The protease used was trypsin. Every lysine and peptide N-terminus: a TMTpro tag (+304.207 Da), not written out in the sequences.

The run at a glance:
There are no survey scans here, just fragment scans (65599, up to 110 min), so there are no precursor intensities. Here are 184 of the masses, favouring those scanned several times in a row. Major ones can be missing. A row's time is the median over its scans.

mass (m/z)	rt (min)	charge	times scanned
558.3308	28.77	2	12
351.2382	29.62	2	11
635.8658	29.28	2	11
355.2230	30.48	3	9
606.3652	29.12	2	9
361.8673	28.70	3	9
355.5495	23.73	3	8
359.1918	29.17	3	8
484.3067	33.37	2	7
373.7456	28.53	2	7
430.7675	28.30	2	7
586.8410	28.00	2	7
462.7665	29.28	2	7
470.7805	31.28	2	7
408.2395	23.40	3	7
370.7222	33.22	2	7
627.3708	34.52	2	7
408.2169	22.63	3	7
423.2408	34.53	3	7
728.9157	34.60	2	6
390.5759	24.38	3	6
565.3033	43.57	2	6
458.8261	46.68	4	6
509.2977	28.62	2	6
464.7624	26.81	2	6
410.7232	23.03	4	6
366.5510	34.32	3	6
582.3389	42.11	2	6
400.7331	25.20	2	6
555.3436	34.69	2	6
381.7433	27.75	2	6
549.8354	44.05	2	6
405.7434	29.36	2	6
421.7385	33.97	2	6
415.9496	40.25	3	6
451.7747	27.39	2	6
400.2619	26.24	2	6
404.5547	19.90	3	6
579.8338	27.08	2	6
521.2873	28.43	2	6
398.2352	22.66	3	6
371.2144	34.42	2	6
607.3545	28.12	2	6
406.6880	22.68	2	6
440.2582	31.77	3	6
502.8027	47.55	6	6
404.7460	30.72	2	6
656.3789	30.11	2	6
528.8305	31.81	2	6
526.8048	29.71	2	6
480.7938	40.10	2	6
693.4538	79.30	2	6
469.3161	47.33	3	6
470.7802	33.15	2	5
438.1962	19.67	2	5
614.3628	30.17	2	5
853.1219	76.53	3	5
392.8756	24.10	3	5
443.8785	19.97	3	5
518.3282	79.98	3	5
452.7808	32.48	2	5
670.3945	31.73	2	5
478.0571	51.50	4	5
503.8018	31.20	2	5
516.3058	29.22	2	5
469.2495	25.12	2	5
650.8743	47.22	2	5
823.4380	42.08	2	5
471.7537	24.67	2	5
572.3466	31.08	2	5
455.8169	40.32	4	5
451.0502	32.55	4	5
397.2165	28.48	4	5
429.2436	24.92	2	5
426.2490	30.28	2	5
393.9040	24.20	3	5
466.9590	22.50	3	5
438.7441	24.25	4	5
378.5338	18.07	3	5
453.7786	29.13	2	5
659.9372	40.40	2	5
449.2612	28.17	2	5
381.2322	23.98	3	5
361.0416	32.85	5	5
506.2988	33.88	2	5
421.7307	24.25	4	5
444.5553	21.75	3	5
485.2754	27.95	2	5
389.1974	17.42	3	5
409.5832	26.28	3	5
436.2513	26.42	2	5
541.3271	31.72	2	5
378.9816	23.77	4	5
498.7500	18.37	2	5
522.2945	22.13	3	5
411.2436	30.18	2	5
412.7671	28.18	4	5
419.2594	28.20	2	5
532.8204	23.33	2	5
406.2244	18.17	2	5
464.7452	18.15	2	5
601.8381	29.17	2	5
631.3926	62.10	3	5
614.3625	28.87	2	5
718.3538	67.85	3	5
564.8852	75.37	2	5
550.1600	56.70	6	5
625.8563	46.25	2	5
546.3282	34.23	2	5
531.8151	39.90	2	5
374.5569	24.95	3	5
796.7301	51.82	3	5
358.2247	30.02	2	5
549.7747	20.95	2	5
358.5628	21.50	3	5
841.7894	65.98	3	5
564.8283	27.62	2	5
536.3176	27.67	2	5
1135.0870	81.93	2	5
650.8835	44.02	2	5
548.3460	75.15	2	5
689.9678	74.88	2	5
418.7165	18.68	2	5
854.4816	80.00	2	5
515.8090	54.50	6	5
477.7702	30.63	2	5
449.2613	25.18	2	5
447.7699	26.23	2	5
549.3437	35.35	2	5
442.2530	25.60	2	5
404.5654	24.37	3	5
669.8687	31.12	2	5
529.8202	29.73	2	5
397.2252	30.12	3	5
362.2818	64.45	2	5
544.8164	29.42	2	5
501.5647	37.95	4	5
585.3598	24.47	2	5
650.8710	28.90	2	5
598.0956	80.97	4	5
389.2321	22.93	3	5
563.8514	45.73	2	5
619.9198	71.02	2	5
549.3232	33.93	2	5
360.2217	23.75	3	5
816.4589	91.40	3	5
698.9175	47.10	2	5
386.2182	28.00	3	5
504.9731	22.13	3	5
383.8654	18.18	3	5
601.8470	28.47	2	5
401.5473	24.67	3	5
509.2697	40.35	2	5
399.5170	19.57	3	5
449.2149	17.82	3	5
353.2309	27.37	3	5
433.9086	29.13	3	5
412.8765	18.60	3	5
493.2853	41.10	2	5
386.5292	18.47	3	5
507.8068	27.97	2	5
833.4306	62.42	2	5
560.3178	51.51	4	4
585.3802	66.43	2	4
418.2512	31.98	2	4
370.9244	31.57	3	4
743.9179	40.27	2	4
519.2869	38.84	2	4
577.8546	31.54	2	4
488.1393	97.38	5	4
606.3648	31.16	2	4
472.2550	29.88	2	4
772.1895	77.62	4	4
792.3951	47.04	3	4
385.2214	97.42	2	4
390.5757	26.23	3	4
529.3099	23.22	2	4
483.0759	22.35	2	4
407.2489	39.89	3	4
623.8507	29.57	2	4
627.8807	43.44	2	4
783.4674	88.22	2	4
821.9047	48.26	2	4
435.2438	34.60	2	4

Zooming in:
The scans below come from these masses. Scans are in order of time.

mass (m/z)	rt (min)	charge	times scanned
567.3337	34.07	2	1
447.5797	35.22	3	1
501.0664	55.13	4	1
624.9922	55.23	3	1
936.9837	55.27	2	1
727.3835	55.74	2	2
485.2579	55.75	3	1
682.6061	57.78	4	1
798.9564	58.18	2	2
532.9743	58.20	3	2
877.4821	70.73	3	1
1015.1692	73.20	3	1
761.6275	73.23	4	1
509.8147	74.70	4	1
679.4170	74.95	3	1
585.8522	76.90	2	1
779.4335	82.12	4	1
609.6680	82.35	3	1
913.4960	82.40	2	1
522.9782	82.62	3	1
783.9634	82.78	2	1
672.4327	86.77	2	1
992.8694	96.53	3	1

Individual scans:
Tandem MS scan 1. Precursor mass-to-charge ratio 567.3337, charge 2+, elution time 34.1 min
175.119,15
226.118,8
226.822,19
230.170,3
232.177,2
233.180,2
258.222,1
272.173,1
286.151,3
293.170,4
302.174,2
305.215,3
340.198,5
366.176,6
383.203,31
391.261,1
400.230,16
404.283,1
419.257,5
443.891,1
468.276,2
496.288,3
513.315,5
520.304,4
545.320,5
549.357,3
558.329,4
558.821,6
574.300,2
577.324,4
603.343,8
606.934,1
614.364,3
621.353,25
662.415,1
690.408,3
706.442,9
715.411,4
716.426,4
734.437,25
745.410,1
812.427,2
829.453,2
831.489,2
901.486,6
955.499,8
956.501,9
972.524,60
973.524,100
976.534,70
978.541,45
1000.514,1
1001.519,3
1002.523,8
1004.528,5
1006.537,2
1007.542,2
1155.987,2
Call: NTTLPQR (near certain)
Fragment matches: {"175.119": "y1", "286.151": "y2-NH3", "305.215": "tag ion", "383.203": "y3-NH3", "391.261": "a1", "400.230": "y3", "419.257": "b1", "496.288": "y4-NH3", "513.315": "y4", "520.304": "b2", "558.329": "parent-H2O 2+", "558.821": "parent-NH3 2+", "603.343": "b3-H2O", "614.364": "y5", "621.353": "b3", "706.442": "a4", "715.411": "y6", "716.426": "b4-H2O", "734.437": "b4", "831.489": "b5"}

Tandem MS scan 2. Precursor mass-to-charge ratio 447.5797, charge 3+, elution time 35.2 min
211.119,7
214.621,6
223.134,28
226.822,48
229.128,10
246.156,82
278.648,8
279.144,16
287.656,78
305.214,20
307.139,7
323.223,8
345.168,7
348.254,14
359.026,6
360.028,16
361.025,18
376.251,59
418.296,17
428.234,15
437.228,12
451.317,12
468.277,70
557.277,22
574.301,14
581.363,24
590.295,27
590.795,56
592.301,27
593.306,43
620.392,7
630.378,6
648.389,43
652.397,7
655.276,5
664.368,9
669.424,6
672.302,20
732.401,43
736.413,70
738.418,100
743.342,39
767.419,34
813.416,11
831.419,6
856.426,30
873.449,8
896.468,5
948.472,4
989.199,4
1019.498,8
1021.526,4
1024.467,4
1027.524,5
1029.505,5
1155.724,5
Call: YLADENRR (near certain)
Fragment matches: {"214.621": "y3-NH3 2+", "223.134": "y3 2+", "278.648": "y4-H2O 2+", "279.144": "y4-NH3 2+", "287.656": "y4 2+", "305.214": "tag ion", "345.168": "y5 2+", "428.234": "y3-NH3", "437.228": "y7 2+", "468.277": "b1", "557.277": "y4-NH3", "574.301": "y4", "581.363": "b2", "652.397": "b3", "672.302": "y5-NH3", "743.342": "y6-NH3", "767.419": "b4", "856.426": "y7-NH3", "873.449": "y7", "896.468": "b5"}

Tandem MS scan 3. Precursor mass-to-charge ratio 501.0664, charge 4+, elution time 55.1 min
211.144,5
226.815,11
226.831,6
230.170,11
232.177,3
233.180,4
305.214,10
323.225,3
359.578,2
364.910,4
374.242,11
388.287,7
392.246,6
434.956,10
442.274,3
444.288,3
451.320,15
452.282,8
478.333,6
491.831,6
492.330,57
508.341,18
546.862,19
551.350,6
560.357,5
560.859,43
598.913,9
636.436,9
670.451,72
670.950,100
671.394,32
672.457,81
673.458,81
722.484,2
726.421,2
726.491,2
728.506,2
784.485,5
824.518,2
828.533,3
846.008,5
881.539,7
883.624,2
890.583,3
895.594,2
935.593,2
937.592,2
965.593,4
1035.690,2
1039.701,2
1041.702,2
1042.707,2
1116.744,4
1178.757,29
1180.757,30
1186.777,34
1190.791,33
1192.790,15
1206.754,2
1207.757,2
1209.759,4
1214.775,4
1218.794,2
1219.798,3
Call: FVKHPIYGK (near certain)
Fragment matches: {"305.214": "tag ion", "374.242": "b4 3+", "444.288": "b6 3+", "451.320": "y1", "452.282": "b1", "492.330": "b3 2+", "508.341": "y2", "551.350": "b2", "560.859": "b4 2+", "784.485": "y4", "881.539": "y5"}

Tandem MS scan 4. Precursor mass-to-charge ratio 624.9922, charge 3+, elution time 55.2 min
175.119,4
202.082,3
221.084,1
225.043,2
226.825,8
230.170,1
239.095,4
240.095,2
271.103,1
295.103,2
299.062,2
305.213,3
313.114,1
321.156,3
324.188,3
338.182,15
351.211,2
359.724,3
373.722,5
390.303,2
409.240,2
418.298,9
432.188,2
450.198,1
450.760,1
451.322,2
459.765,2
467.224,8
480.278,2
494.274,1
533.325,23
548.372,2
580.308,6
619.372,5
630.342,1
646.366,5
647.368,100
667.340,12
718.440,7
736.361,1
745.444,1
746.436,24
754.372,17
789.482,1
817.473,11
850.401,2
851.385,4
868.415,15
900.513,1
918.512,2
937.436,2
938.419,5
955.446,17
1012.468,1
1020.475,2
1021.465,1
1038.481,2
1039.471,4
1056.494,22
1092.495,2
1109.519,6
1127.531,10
Call: LDNVATSNSSIEYR (near certain)
Fragment matches: {"175.119": "y1", "202.082": "int. SN", "305.213": "tag ion", "321.156": "y2-NH3", "338.182": "y2", "390.303": "a1", "418.298": "b1", "450.198": "y3-NH3", "467.224": "y3", "533.325": "b2", "580.308": "y4", "619.372": "a3", "630.342": "b3-NH3", "647.368": "b3", "667.340": "y5", "718.440": "a4", "736.361": "y6-H2O", "746.436": "b4", "754.372": "y6", "789.482": "a5", "817.473": "b5", "850.401": "y7-H2O", "851.385": "y7-NH3", "868.415": "y7", "900.513": "b6-H2O", "918.512": "b6", "937.436": "y8-H2O", "938.419": "y8-NH3", "955.446": "y8", "1038.481": "y9-H2O", "1039.471": "y9-NH3", "1056.494": "y9", "1109.519": "y10-H2O", "1127.531": "y10"}

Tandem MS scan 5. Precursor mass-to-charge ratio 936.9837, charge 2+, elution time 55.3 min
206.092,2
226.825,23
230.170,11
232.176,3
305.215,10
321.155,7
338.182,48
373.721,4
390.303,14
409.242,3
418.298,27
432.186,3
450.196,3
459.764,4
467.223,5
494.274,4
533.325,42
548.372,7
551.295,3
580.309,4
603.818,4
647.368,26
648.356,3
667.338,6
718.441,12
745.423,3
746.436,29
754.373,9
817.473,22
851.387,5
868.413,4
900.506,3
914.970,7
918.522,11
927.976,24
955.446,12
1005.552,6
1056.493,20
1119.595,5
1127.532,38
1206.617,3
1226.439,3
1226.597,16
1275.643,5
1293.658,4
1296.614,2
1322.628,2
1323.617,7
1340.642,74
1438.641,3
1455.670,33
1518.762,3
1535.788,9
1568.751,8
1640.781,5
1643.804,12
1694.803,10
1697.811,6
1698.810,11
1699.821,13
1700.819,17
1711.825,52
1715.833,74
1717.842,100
Same neutral mass as scan 4, at another charge and at about the same time. Recurring here: scan 4's y3, y4, y5, y6, y7, y8, y9 and y10.
Call: LDNVATSNSSIEYR (near certain)
Fragment matches: {"305.215": "tag ion", "321.155": "y2-NH3", "338.182": "y2", "390.303": "a1", "418.298": "b1", "450.196": "y3-NH3", "467.223": "y3", "533.325": "b2", "580.309": "y4", "647.368": "b3", "667.338": "y5", "718.441": "a4", "746.436": "b4", "754.373": "y6", "817.473": "b5", "851.387": "y7-NH3", "868.413": "y7", "900.506": "b6-H2O", "918.522": "b6", "927.976": "parent-H2O 2+", "955.446": "y8", "1005.552": "b7", "1056.493": "y9", "1119.595": "b8", "1127.532": "y10", "1206.617": "b9", "1226.597": "y11", "1275.643": "b10-H2O", "1293.658": "b10", "1322.628": "y12-H2O", "1323.617": "y12-NH3", "1340.642": "y12", "1438.641": "y13-NH3", "1455.670": "y13", "1518.762": "b12-NH3", "1535.788": "b12"}

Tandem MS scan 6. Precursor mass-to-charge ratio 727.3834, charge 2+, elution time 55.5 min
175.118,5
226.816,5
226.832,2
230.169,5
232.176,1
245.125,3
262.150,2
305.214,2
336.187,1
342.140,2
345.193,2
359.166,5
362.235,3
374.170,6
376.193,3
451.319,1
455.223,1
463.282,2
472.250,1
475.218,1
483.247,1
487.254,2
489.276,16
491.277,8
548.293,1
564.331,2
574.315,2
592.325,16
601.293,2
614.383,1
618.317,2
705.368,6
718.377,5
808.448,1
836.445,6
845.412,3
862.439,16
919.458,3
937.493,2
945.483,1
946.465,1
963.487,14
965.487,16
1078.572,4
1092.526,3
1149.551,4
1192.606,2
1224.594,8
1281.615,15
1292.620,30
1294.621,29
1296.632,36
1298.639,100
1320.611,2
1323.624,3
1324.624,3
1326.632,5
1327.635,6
Call: GETPFEINSR (near certain)
Fragment matches: {"175.118": "y1", "245.125": "y2-NH3", "262.150": "y2", "305.214": "tag ion", "359.166": "y3-NH3", "362.235": "b1", "374.170": "int. PFE", "376.193": "y3", "463.282": "a2", "472.250": "y4-NH3", "475.218": "int. ETPF", "487.254": "int. PFEI", "489.276": "y4", "491.277": "b2", "564.331": "a3", "574.315": "b3-H2O", "592.325": "b3", "601.293": "y5-NH3", "618.317": "y5", "718.377": "parent-H2O 2+", "808.448": "a5", "836.445": "b5", "845.412": "y7-NH3", "862.439": "y7", "937.493": "a6", "945.483": "y8-H2O", "946.465": "y8-NH3", "963.487": "y8", "965.487": "b6", "1078.572": "b7", "1092.526": "y9", "1192.606": "b8"}

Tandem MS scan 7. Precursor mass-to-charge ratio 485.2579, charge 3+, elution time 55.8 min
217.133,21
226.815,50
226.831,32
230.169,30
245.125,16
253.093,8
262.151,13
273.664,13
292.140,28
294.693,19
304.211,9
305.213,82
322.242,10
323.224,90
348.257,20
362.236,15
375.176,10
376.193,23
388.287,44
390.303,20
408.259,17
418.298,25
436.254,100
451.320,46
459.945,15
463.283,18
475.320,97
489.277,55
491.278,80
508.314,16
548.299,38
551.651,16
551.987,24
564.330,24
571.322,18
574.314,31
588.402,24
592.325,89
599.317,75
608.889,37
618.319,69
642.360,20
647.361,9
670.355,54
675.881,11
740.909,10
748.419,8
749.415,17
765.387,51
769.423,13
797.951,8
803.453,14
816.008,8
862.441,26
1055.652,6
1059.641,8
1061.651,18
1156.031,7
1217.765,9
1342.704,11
Same neutral mass as scan 6, at another charge and at about the same time. Recurring here: scan 6's b1, b2, b3, y2, y3, y4, y5 and y7.
Call: GETPFEINSR (near certain)
Fragment matches: {"245.125": "y2-NH3", "262.151": "y2", "305.213": "tag ion", "362.236": "b1", "376.193": "y3", "463.283": "a2", "489.277": "y4", "491.278": "b2", "564.330": "a3", "574.314": "b3-H2O", "592.325": "b3", "618.319": "y5", "765.387": "y6", "862.441": "y7"}

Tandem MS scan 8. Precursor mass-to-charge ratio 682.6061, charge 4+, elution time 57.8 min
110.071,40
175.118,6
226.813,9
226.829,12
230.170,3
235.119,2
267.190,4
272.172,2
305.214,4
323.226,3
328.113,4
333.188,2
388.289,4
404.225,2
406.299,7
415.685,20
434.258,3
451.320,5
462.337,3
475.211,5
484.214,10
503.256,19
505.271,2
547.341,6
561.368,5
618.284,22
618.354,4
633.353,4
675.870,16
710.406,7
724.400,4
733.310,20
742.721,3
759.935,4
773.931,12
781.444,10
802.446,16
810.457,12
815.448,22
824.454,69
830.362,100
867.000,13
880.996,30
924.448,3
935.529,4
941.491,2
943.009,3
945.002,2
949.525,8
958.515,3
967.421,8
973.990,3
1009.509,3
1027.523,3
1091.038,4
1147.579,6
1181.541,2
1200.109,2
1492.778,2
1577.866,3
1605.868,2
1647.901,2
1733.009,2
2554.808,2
Call: ELYAVANREPVTIHPDDAQER (near certain)
Fragment matches: {"110.071": "immonium H", "175.118": "y1", "235.119": "int. HP", "305.214": "tag ion", "328.113": "int. PDD", "415.685": "y7 2+", "434.258": "b1", "475.211": "y8-H2O 2+", "484.214": "y8 2+", "503.256": "y4", "547.341": "b2", "618.284": "y5", "633.353": "b14 3+", "675.870": "b9 2+", "710.406": "b3", "724.400": "b10 2+", "733.310": "y6", "773.931": "b11 2+", "781.444": "b4", "815.448": "b12-H2O 2+", "824.454": "b12 2+", "830.362": "y7", "880.996": "b13 2+", "924.448": "y16 2+", "949.525": "b14 2+", "967.421": "y8", "973.990": "y17 2+", "1009.509": "y18 2+", "1091.038": "y19 2+", "1147.579": "y20 2+", "1647.901": "b12"}

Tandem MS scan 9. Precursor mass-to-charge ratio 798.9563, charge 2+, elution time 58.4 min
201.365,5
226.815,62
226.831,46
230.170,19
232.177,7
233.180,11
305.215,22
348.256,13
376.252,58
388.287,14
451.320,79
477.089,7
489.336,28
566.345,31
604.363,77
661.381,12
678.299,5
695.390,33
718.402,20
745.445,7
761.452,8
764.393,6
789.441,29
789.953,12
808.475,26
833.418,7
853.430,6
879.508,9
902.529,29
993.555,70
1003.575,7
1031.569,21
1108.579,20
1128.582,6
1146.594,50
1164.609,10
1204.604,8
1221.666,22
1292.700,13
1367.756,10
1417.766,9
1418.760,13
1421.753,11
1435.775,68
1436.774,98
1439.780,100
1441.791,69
Call: ALDGGALEDK (near certain)
Fragment matches: {"305.215": "tag ion", "348.256": "a1", "376.252": "b1", "451.320": "y1", "489.336": "b2", "566.345": "y2", "604.363": "b3", "661.381": "b4", "695.390": "y3", "718.402": "b5", "761.452": "a6", "789.441": "b6", "789.953": "parent-H2O 2+", "808.475": "y4", "879.508": "y5", "902.529": "b7", "993.555": "y7", "1003.575": "a8", "1031.569": "b8", "1108.579": "y8", "1128.582": "b9-H2O", "1146.594": "b9", "1221.666": "y9"}

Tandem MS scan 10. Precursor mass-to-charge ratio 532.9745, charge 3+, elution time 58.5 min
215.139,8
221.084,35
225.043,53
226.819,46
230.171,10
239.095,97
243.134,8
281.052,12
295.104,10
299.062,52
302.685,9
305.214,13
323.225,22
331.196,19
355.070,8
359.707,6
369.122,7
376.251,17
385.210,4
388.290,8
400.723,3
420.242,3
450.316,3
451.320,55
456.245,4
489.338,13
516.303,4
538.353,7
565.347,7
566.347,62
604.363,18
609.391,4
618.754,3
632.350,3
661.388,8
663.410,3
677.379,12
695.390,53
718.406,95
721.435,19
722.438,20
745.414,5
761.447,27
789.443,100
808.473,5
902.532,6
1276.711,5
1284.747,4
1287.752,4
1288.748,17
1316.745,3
The same neutral mass as scan 9, in a different charge state and at about the same time. Shared peaks include that scan's b4, b5, b6, b7, y1, y2, y3 and y4.
Call: ALDGGALEDK (near certain)
Fragment matches: {"215.139": "int. LE-CO", "243.134": "int. LE", "305.214": "tag ion", "376.251": "b1", "451.320": "y1", "489.338": "b2", "566.347": "y2", "604.363": "b3", "661.388": "b4", "677.379": "y3-H2O", "695.390": "y3", "718.406": "b5", "761.447": "a6", "789.443": "b6", "808.473": "y4", "902.532": "b7"}

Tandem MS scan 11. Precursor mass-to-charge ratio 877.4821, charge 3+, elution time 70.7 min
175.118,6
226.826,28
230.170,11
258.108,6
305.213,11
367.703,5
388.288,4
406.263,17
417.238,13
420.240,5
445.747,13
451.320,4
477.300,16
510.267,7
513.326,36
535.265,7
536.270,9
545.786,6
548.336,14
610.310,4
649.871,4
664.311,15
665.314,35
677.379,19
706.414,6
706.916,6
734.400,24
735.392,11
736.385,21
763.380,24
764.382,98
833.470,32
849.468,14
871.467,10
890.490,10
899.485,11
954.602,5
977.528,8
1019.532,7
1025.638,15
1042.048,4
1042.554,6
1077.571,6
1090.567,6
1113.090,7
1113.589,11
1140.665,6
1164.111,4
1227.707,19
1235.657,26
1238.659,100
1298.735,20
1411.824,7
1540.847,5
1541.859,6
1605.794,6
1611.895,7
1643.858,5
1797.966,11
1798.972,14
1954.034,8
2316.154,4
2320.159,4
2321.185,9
Call: TAAEGVGEAELASDAAYLKR (near certain)
Fragment matches: {"175.118": "y1", "258.108": "int. AEG", "305.213": "tag ion", "406.263": "b1", "477.300": "b2", "513.326": "y6 2+", "548.336": "b3", "649.871": "y9 2+", "677.379": "b4", "706.414": "y10 2+", "706.916": "y10 2+ M+1", "734.400": "b5", "833.470": "b6", "871.467": "parent-H2O 3+", "890.490": "b7", "899.485": "y14 2+", "954.602": "y5", "977.528": "y16 2+", "1019.532": "b8", "1025.638": "y6", "1042.048": "y17 2+", "1042.554": "y17 2+ M+1", "1077.571": "y18 2+", "1090.567": "b9", "1113.090": "y19 2+", "1113.589": "y19 2+ M+1", "1140.665": "y7", "1227.707": "y8", "1298.735": "y9", "1411.824": "y10", "1540.847": "y11", "1541.859": "y11 M+1", "1605.794": "b14", "1611.895": "y12", "1797.966": "y14", "1798.972": "y14 M+1", "1954.034": "y16"}

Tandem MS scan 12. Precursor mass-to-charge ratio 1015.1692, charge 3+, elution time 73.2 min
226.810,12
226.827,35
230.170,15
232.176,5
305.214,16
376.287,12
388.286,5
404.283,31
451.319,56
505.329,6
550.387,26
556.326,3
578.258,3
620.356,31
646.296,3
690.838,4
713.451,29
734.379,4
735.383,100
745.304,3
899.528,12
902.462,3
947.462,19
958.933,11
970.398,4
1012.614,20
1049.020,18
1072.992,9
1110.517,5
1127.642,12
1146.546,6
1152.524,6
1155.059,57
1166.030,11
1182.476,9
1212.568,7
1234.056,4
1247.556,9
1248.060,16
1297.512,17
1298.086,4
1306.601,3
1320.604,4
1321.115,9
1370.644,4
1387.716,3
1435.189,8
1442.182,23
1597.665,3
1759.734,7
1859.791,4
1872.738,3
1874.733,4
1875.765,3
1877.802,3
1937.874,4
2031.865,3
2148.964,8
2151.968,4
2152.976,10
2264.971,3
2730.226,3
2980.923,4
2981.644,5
Call: VTDDPDYNRGGYGSDDLWYVK (near certain)
Fragment matches: {"305.214": "tag ion", "376.287": "a1", "404.283": "b1", "451.319": "y1", "505.329": "b2", "550.387": "y2", "578.258": "int. DLWY", "620.356": "b3", "646.296": "int. PDYNR", "690.838": "b9 2+", "713.451": "y3", "735.383": "b4", "899.528": "y4", "947.462": "b6", "958.933": "b15 2+", "1012.614": "y5", "1049.020": "y15 2+", "1072.992": "b17 2+", "1110.517": "b7", "1127.642": "y6", "1146.546": "y17-NH3 2+", "1155.059": "y17 2+", "1166.030": "b18 2+", "1212.568": "y18 2+", "1247.556": "b19 2+", "1248.060": "b19 2+ M+1", "1320.604": "y20 2+", "1321.115": "y20 2+ M+1", "2031.865": "b16"}

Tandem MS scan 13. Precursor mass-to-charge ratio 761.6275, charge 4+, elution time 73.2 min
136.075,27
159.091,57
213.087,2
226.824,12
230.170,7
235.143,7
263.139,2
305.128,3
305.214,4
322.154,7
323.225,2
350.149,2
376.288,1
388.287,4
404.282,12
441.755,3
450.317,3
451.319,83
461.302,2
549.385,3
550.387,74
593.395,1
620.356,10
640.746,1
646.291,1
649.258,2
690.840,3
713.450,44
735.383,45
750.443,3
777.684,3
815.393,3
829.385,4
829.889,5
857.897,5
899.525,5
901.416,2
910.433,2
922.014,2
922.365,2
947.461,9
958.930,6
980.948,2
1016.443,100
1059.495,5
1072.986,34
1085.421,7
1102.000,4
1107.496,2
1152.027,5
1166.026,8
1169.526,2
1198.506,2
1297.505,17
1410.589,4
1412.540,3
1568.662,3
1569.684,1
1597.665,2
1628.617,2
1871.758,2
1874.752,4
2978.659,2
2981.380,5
Same neutral mass as scan 12, at another charge and at about the same time. Shared peaks include scan 12's b9 2+, b15 2+, b17 2+, b18 2+, y1, y2, y3 and y4.
Call: VTDDPDYNRGGYGSDDLWYVK (near certain)
Fragment matches: {"136.075": "immonium Y", "159.091": "immonium W", "213.087": "int. DP", "235.143": "int. YV-CO", "263.139": "int. YV", "305.214": "tag ion", "322.154": "int. WY-CO", "350.149": "int. WY", "376.288": "a1", "404.282": "b1", "441.755": "y4-NH3 2+", "451.319": "y1", "550.387": "y2", "620.356": "b3", "646.291": "int. PDYNR", "690.840": "b9 2+", "713.450": "y3", "735.383": "b4", "829.385": "b12 2+", "829.889": "b12 2+ M+1", "857.897": "b13 2+", "899.525": "y4", "901.416": "b14 2+", "947.461": "b6", "958.930": "b15 2+", "1016.443": "b16 2+", "1072.986": "b17 2+", "1166.026": "b18 2+"}

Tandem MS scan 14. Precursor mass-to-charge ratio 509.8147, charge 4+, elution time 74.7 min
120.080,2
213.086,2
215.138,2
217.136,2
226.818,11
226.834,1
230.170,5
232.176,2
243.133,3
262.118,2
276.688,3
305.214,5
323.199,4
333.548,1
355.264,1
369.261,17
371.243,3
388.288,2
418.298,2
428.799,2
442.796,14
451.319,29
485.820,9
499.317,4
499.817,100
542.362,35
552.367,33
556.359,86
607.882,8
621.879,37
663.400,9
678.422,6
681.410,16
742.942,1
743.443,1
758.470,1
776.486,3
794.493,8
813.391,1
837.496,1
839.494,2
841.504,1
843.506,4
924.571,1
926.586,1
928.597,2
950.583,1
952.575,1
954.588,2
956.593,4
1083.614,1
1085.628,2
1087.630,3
Call: KFNLMLETK (near certain)
Fragment matches: {"120.080": "immonium F", "215.138": "int. LE-CO", "243.133": "int. LE", "262.118": "int. FN", "276.688": "y2 2+", "305.214": "tag ion", "369.261": "b1 2+", "442.796": "b2 2+", "451.319": "y1", "499.817": "b3 2+", "552.367": "y2", "556.359": "b4 2+", "621.879": "b5 2+", "663.400": "y3-H2O", "678.422": "b6 2+", "681.410": "y3", "742.942": "b7 2+", "743.443": "b7 2+ M+1", "776.486": "y4-H2O", "794.493": "y4"}

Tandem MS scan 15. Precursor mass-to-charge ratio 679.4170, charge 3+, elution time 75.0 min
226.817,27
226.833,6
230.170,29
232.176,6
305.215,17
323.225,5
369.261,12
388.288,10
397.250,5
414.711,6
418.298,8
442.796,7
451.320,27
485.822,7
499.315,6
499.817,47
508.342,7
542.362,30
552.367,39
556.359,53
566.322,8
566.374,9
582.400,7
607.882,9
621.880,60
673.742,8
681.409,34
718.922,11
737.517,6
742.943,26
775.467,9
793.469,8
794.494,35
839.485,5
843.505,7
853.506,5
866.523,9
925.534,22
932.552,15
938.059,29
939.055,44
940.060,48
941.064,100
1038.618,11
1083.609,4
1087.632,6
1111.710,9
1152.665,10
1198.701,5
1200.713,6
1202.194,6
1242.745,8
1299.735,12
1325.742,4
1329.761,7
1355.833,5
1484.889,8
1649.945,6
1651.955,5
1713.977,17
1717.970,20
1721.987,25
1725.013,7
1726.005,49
The same neutral mass as scan 14, at another charge and at about the same time. Shared peaks include scan 14's b3 2+, b4 2+, b5 2+, b7 2+, y1, y2, y3 and y4.
Call: KFNLMLETK (near certain)
Fragment matches: {"305.215": "tag ion", "369.261": "b1 2+", "442.796": "b2 2+", "451.320": "y1", "499.817": "b3 2+", "552.367": "y2", "556.359": "b4 2+", "621.880": "b5 2+", "673.742": "parent-NH3 3+", "681.409": "y3", "737.517": "b1", "742.943": "b7 2+", "793.469": "b8 2+", "794.494": "y4", "925.534": "y5", "1038.618": "y6", "1111.710": "b4", "1152.665": "y7", "1242.745": "b5", "1299.735": "y8", "1355.833": "b6", "1484.889": "b7"}

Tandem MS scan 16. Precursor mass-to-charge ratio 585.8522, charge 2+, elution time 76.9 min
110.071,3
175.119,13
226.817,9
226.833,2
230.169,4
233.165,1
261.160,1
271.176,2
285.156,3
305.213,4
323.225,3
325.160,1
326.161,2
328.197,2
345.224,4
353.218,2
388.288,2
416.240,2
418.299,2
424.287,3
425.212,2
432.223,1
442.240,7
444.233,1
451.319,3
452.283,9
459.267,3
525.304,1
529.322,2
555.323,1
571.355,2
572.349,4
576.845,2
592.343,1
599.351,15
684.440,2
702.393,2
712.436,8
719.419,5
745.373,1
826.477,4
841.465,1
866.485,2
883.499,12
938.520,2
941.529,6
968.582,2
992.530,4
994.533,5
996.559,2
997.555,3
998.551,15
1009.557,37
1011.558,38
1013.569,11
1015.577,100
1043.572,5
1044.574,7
Call: FFINGIR (near certain)
Fragment matches: {"175.119": "y1", "271.176": "y2-NH3", "285.156": "int. ING", "305.213": "tag ion", "328.197": "y3-NH3", "345.224": "y3", "424.287": "a1", "432.223": "int. FING", "442.240": "y4-NH3", "452.283": "b1", "459.267": "y4", "555.323": "y5-NH3", "571.355": "a2", "572.349": "y5", "576.845": "parent-H2O 2+", "599.351": "b2", "684.440": "a3", "702.393": "y6-NH3", "712.436": "b3", "719.419": "y6", "826.477": "b4", "883.499": "b5"}

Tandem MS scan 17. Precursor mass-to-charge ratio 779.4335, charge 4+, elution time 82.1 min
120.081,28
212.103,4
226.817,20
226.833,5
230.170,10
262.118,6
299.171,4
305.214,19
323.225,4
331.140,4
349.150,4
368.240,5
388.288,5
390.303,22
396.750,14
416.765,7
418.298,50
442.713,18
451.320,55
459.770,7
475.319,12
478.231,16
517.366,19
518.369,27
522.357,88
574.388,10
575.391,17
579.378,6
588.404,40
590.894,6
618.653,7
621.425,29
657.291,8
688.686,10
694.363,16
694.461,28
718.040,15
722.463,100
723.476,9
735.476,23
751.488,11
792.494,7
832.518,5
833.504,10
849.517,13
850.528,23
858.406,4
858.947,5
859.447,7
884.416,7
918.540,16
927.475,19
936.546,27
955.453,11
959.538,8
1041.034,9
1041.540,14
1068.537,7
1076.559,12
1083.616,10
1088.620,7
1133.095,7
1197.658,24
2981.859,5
Call: IGIFGGSFNPPHMGHINAIQTVAK (near certain)
Fragment matches: {"120.081": "immonium F", "212.103": "int. NP", "262.118": "int. FN", "299.171": "int. INA", "305.214": "tag ion", "331.140": "int. SFN-H2O", "349.150": "int. SFN", "390.303": "a1", "416.765": "y5-H2O 2+", "418.298": "b1", "451.320": "y1", "475.319": "b2", "522.357": "y2", "588.404": "b3", "618.653": "b15 3+", "621.425": "y3", "657.291": "int. PPHMGH", "694.363": "b17 3+", "718.040": "b18 3+", "735.476": "b4", "792.494": "b5", "832.518": "y5-H2O", "833.504": "y5-NH3", "849.517": "b6", "850.528": "y5", "858.947": "b14 2+", "859.447": "b14 2+ M+1", "918.540": "b7-H2O", "927.475": "b15 2+", "936.546": "b7", "959.538": "y15 2+", "1041.034": "b17 2+", "1041.540": "b17 2+ M+1", "1076.559": "b18 2+", "1083.616": "b8", "1133.095": "b19 2+", "1197.658": "b9"}

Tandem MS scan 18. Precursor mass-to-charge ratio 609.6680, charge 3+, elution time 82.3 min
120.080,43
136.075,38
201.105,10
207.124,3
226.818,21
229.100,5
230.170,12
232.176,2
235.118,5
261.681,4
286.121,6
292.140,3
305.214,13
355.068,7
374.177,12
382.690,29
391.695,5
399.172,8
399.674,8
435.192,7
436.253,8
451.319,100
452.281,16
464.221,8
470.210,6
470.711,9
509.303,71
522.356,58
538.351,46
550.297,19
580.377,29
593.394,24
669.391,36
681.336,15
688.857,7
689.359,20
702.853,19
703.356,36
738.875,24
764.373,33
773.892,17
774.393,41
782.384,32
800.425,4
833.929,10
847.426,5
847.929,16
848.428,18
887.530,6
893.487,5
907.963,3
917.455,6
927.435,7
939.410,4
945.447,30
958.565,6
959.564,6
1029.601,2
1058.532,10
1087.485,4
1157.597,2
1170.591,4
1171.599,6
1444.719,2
Call: MNMTYLVMSK picked at isotope +1 (near certain)
Fragment matches: {"136.075": "immonium Y", "305.214": "tag ion", "436.253": "b1", "451.319": "y1", "538.351": "y2", "550.297": "b2", "669.391": "y3", "681.336": "b3", "764.373": "b4-H2O", "782.384": "b4", "917.455": "a5", "927.435": "b5-H2O", "945.447": "b5", "1058.532": "b6", "1157.597": "b7"}

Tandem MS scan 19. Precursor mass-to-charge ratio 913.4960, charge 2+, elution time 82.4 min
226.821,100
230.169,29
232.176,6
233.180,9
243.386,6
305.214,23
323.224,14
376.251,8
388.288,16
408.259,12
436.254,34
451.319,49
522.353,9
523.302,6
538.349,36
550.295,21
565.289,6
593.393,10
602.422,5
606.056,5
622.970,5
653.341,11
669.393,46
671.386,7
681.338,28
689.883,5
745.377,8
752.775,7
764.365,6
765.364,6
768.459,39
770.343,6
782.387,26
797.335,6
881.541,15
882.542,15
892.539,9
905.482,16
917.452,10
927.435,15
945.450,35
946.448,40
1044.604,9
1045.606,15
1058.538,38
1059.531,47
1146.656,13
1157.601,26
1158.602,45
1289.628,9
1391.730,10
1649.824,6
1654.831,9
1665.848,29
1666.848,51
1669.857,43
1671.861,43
Call: MNMTYLVMSK (near certain)
Fragment matches: {"305.214": "tag ion", "408.259": "a1", "436.254": "b1", "451.319": "y1", "538.349": "y2", "550.295": "b2", "653.341": "a3", "669.393": "y3", "681.338": "b3", "764.365": "b4-H2O", "765.364": "b4-NH3", "768.459": "y4", "782.387": "b4", "881.541": "y5", "882.542": "y5 M+1", "917.452": "a5", "927.435": "b5-H2O", "945.450": "b5", "946.448": "b5 M+1", "1044.604": "y6", "1058.538": "b6", "1157.601": "b7"}

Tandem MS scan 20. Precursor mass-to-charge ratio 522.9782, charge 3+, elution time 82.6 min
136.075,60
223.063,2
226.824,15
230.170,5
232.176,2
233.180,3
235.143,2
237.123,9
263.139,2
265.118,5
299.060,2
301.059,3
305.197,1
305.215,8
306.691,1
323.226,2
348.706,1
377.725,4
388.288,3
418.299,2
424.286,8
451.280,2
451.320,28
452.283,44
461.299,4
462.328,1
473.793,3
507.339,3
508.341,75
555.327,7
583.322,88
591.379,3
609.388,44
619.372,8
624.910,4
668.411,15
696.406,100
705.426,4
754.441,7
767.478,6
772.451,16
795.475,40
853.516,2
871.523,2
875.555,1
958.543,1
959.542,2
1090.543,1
Call: FMLVYTGK (near certain)
Fragment matches: {"136.075": "immonium Y", "235.143": "int. VY-CO", "237.123": "int. YT-CO", "263.139": "int. VY", "265.118": "int. YT", "305.197": "y3 2+", "305.215": "tag ion", "377.725": "y4-H2O 2+", "424.286": "a1", "451.320": "y1", "452.283": "b1", "508.341": "y2", "555.327": "a2", "583.322": "b2", "591.379": "y3-H2O", "609.388": "y3", "668.411": "a3", "696.406": "b3", "754.441": "y4-H2O", "767.478": "a4", "772.451": "y4", "795.475": "b4", "853.516": "y5-H2O", "871.523": "y5", "958.543": "b5"}

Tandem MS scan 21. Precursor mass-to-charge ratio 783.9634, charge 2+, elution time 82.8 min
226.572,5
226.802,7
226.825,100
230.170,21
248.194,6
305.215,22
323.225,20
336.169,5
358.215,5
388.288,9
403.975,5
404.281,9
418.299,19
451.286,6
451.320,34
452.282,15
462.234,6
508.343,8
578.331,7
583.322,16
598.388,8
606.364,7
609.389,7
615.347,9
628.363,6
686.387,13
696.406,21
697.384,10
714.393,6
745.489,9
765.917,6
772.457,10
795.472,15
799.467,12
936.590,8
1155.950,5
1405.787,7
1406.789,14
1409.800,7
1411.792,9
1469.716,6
The same neutral mass as scan 20, in a different charge state and at about the same time. Shared peaks include that scan's b1, b2, b3, b4, y1, y2, y3 and y4.
Call: FMLVYTGK (near certain)
Fragment matches: {"305.215": "tag ion", "451.320": "y1", "452.282": "b1", "508.343": "y2", "583.322": "b2", "609.389": "y3", "696.406": "b3", "772.457": "y4", "795.472": "b4"}

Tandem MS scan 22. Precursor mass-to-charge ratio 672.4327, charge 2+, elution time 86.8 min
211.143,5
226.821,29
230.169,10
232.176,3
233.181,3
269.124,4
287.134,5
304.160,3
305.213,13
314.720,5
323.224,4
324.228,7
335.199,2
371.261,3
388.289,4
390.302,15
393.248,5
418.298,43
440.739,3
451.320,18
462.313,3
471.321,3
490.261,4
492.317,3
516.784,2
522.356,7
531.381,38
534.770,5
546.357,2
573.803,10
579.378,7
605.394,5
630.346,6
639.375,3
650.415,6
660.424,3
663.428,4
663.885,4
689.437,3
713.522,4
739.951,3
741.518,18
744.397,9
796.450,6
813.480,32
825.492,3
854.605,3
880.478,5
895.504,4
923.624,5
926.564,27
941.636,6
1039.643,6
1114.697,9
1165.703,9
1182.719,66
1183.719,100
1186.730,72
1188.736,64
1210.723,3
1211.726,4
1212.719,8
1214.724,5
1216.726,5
Call: ILPLLSVER (very likely)
Fragment matches: {"287.134": "y2-NH3", "304.160": "y2", "305.213": "tag ion", "324.228": "int. LPL", "390.302": "a1", "418.298": "b1", "490.261": "y4", "531.381": "b2", "663.428": "parent-H2O 2+", "713.522": "a4", "741.518": "b4", "796.450": "y7-NH3", "813.480": "y7", "854.605": "b5", "923.624": "b6-H2O", "926.564": "y8", "941.636": "b6"}

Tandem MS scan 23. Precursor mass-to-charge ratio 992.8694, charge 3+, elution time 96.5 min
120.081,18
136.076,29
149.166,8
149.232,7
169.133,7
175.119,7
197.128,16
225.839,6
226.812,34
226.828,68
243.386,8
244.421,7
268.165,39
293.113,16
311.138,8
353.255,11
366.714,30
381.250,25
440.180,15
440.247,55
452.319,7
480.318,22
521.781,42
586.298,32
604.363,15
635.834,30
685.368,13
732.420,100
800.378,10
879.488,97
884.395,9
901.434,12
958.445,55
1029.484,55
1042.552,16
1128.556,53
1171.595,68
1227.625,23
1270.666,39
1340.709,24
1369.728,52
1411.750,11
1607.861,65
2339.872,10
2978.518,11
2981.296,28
Call: EGLQFYEVVPVALVVAGTQMATGHR (near certain)
Fragment matches: {"120.081": "immonium F", "136.076": "immonium Y", "169.133": "int. VP-CO", "175.119": "y1", "197.128": "int. VP", "268.165": "int. PVA", "293.113": "int. YE", "311.138": "int. FY", "381.250": "int. PVAL", "440.180": "int. FYE", "480.318": "int. PVALV", "604.363": "b3", "732.420": "b4", "800.378": "y7", "879.488": "b5", "884.395": "y8-NH3", "901.434": "y8", "958.445": "y9", "1029.484": "y10", "1042.552": "b6", "1128.556": "y11", "1171.595": "b7", "1227.625": "y12", "1270.666": "b8", "1340.709": "y13", "1369.728": "b9", "1411.750": "y14", "1607.861": "y16"}

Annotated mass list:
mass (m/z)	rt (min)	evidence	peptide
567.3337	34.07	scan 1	NTTLPQR
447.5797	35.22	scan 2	YLADENRR
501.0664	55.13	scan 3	FVKHPIYGK
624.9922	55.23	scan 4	LDNVATSNSSIEYR
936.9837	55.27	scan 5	LDNVATSNSSIEYR
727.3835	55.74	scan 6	GETPFEINSR
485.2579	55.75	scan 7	GETPFEINSR
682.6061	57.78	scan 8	ELYAVANREPVTIHPDDAQER
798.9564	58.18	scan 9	ALDGGALEDK
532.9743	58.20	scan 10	ALDGGALEDK
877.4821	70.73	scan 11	TAAEGVGEAELASDAAYLKR
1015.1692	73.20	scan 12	VTDDPDYNRGGYGSDDLWYVK
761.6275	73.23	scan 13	VTDDPDYNRGGYGSDDLWYVK
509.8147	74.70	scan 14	KFNLMLETK
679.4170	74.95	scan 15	KFNLMLETK
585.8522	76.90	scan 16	FFINGIR
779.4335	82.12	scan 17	IGIFGGSFNPPHMGHINAIQTVAK
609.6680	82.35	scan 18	MNMTYLVMSK picked at isotope +1
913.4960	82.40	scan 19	MNMTYLVMSK
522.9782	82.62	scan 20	FMLVYTGK
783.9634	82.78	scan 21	FMLVYTGK
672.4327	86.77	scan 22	ILPLLSVER
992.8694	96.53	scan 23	EGLQFYEVVPVALVVAGTQMATGHR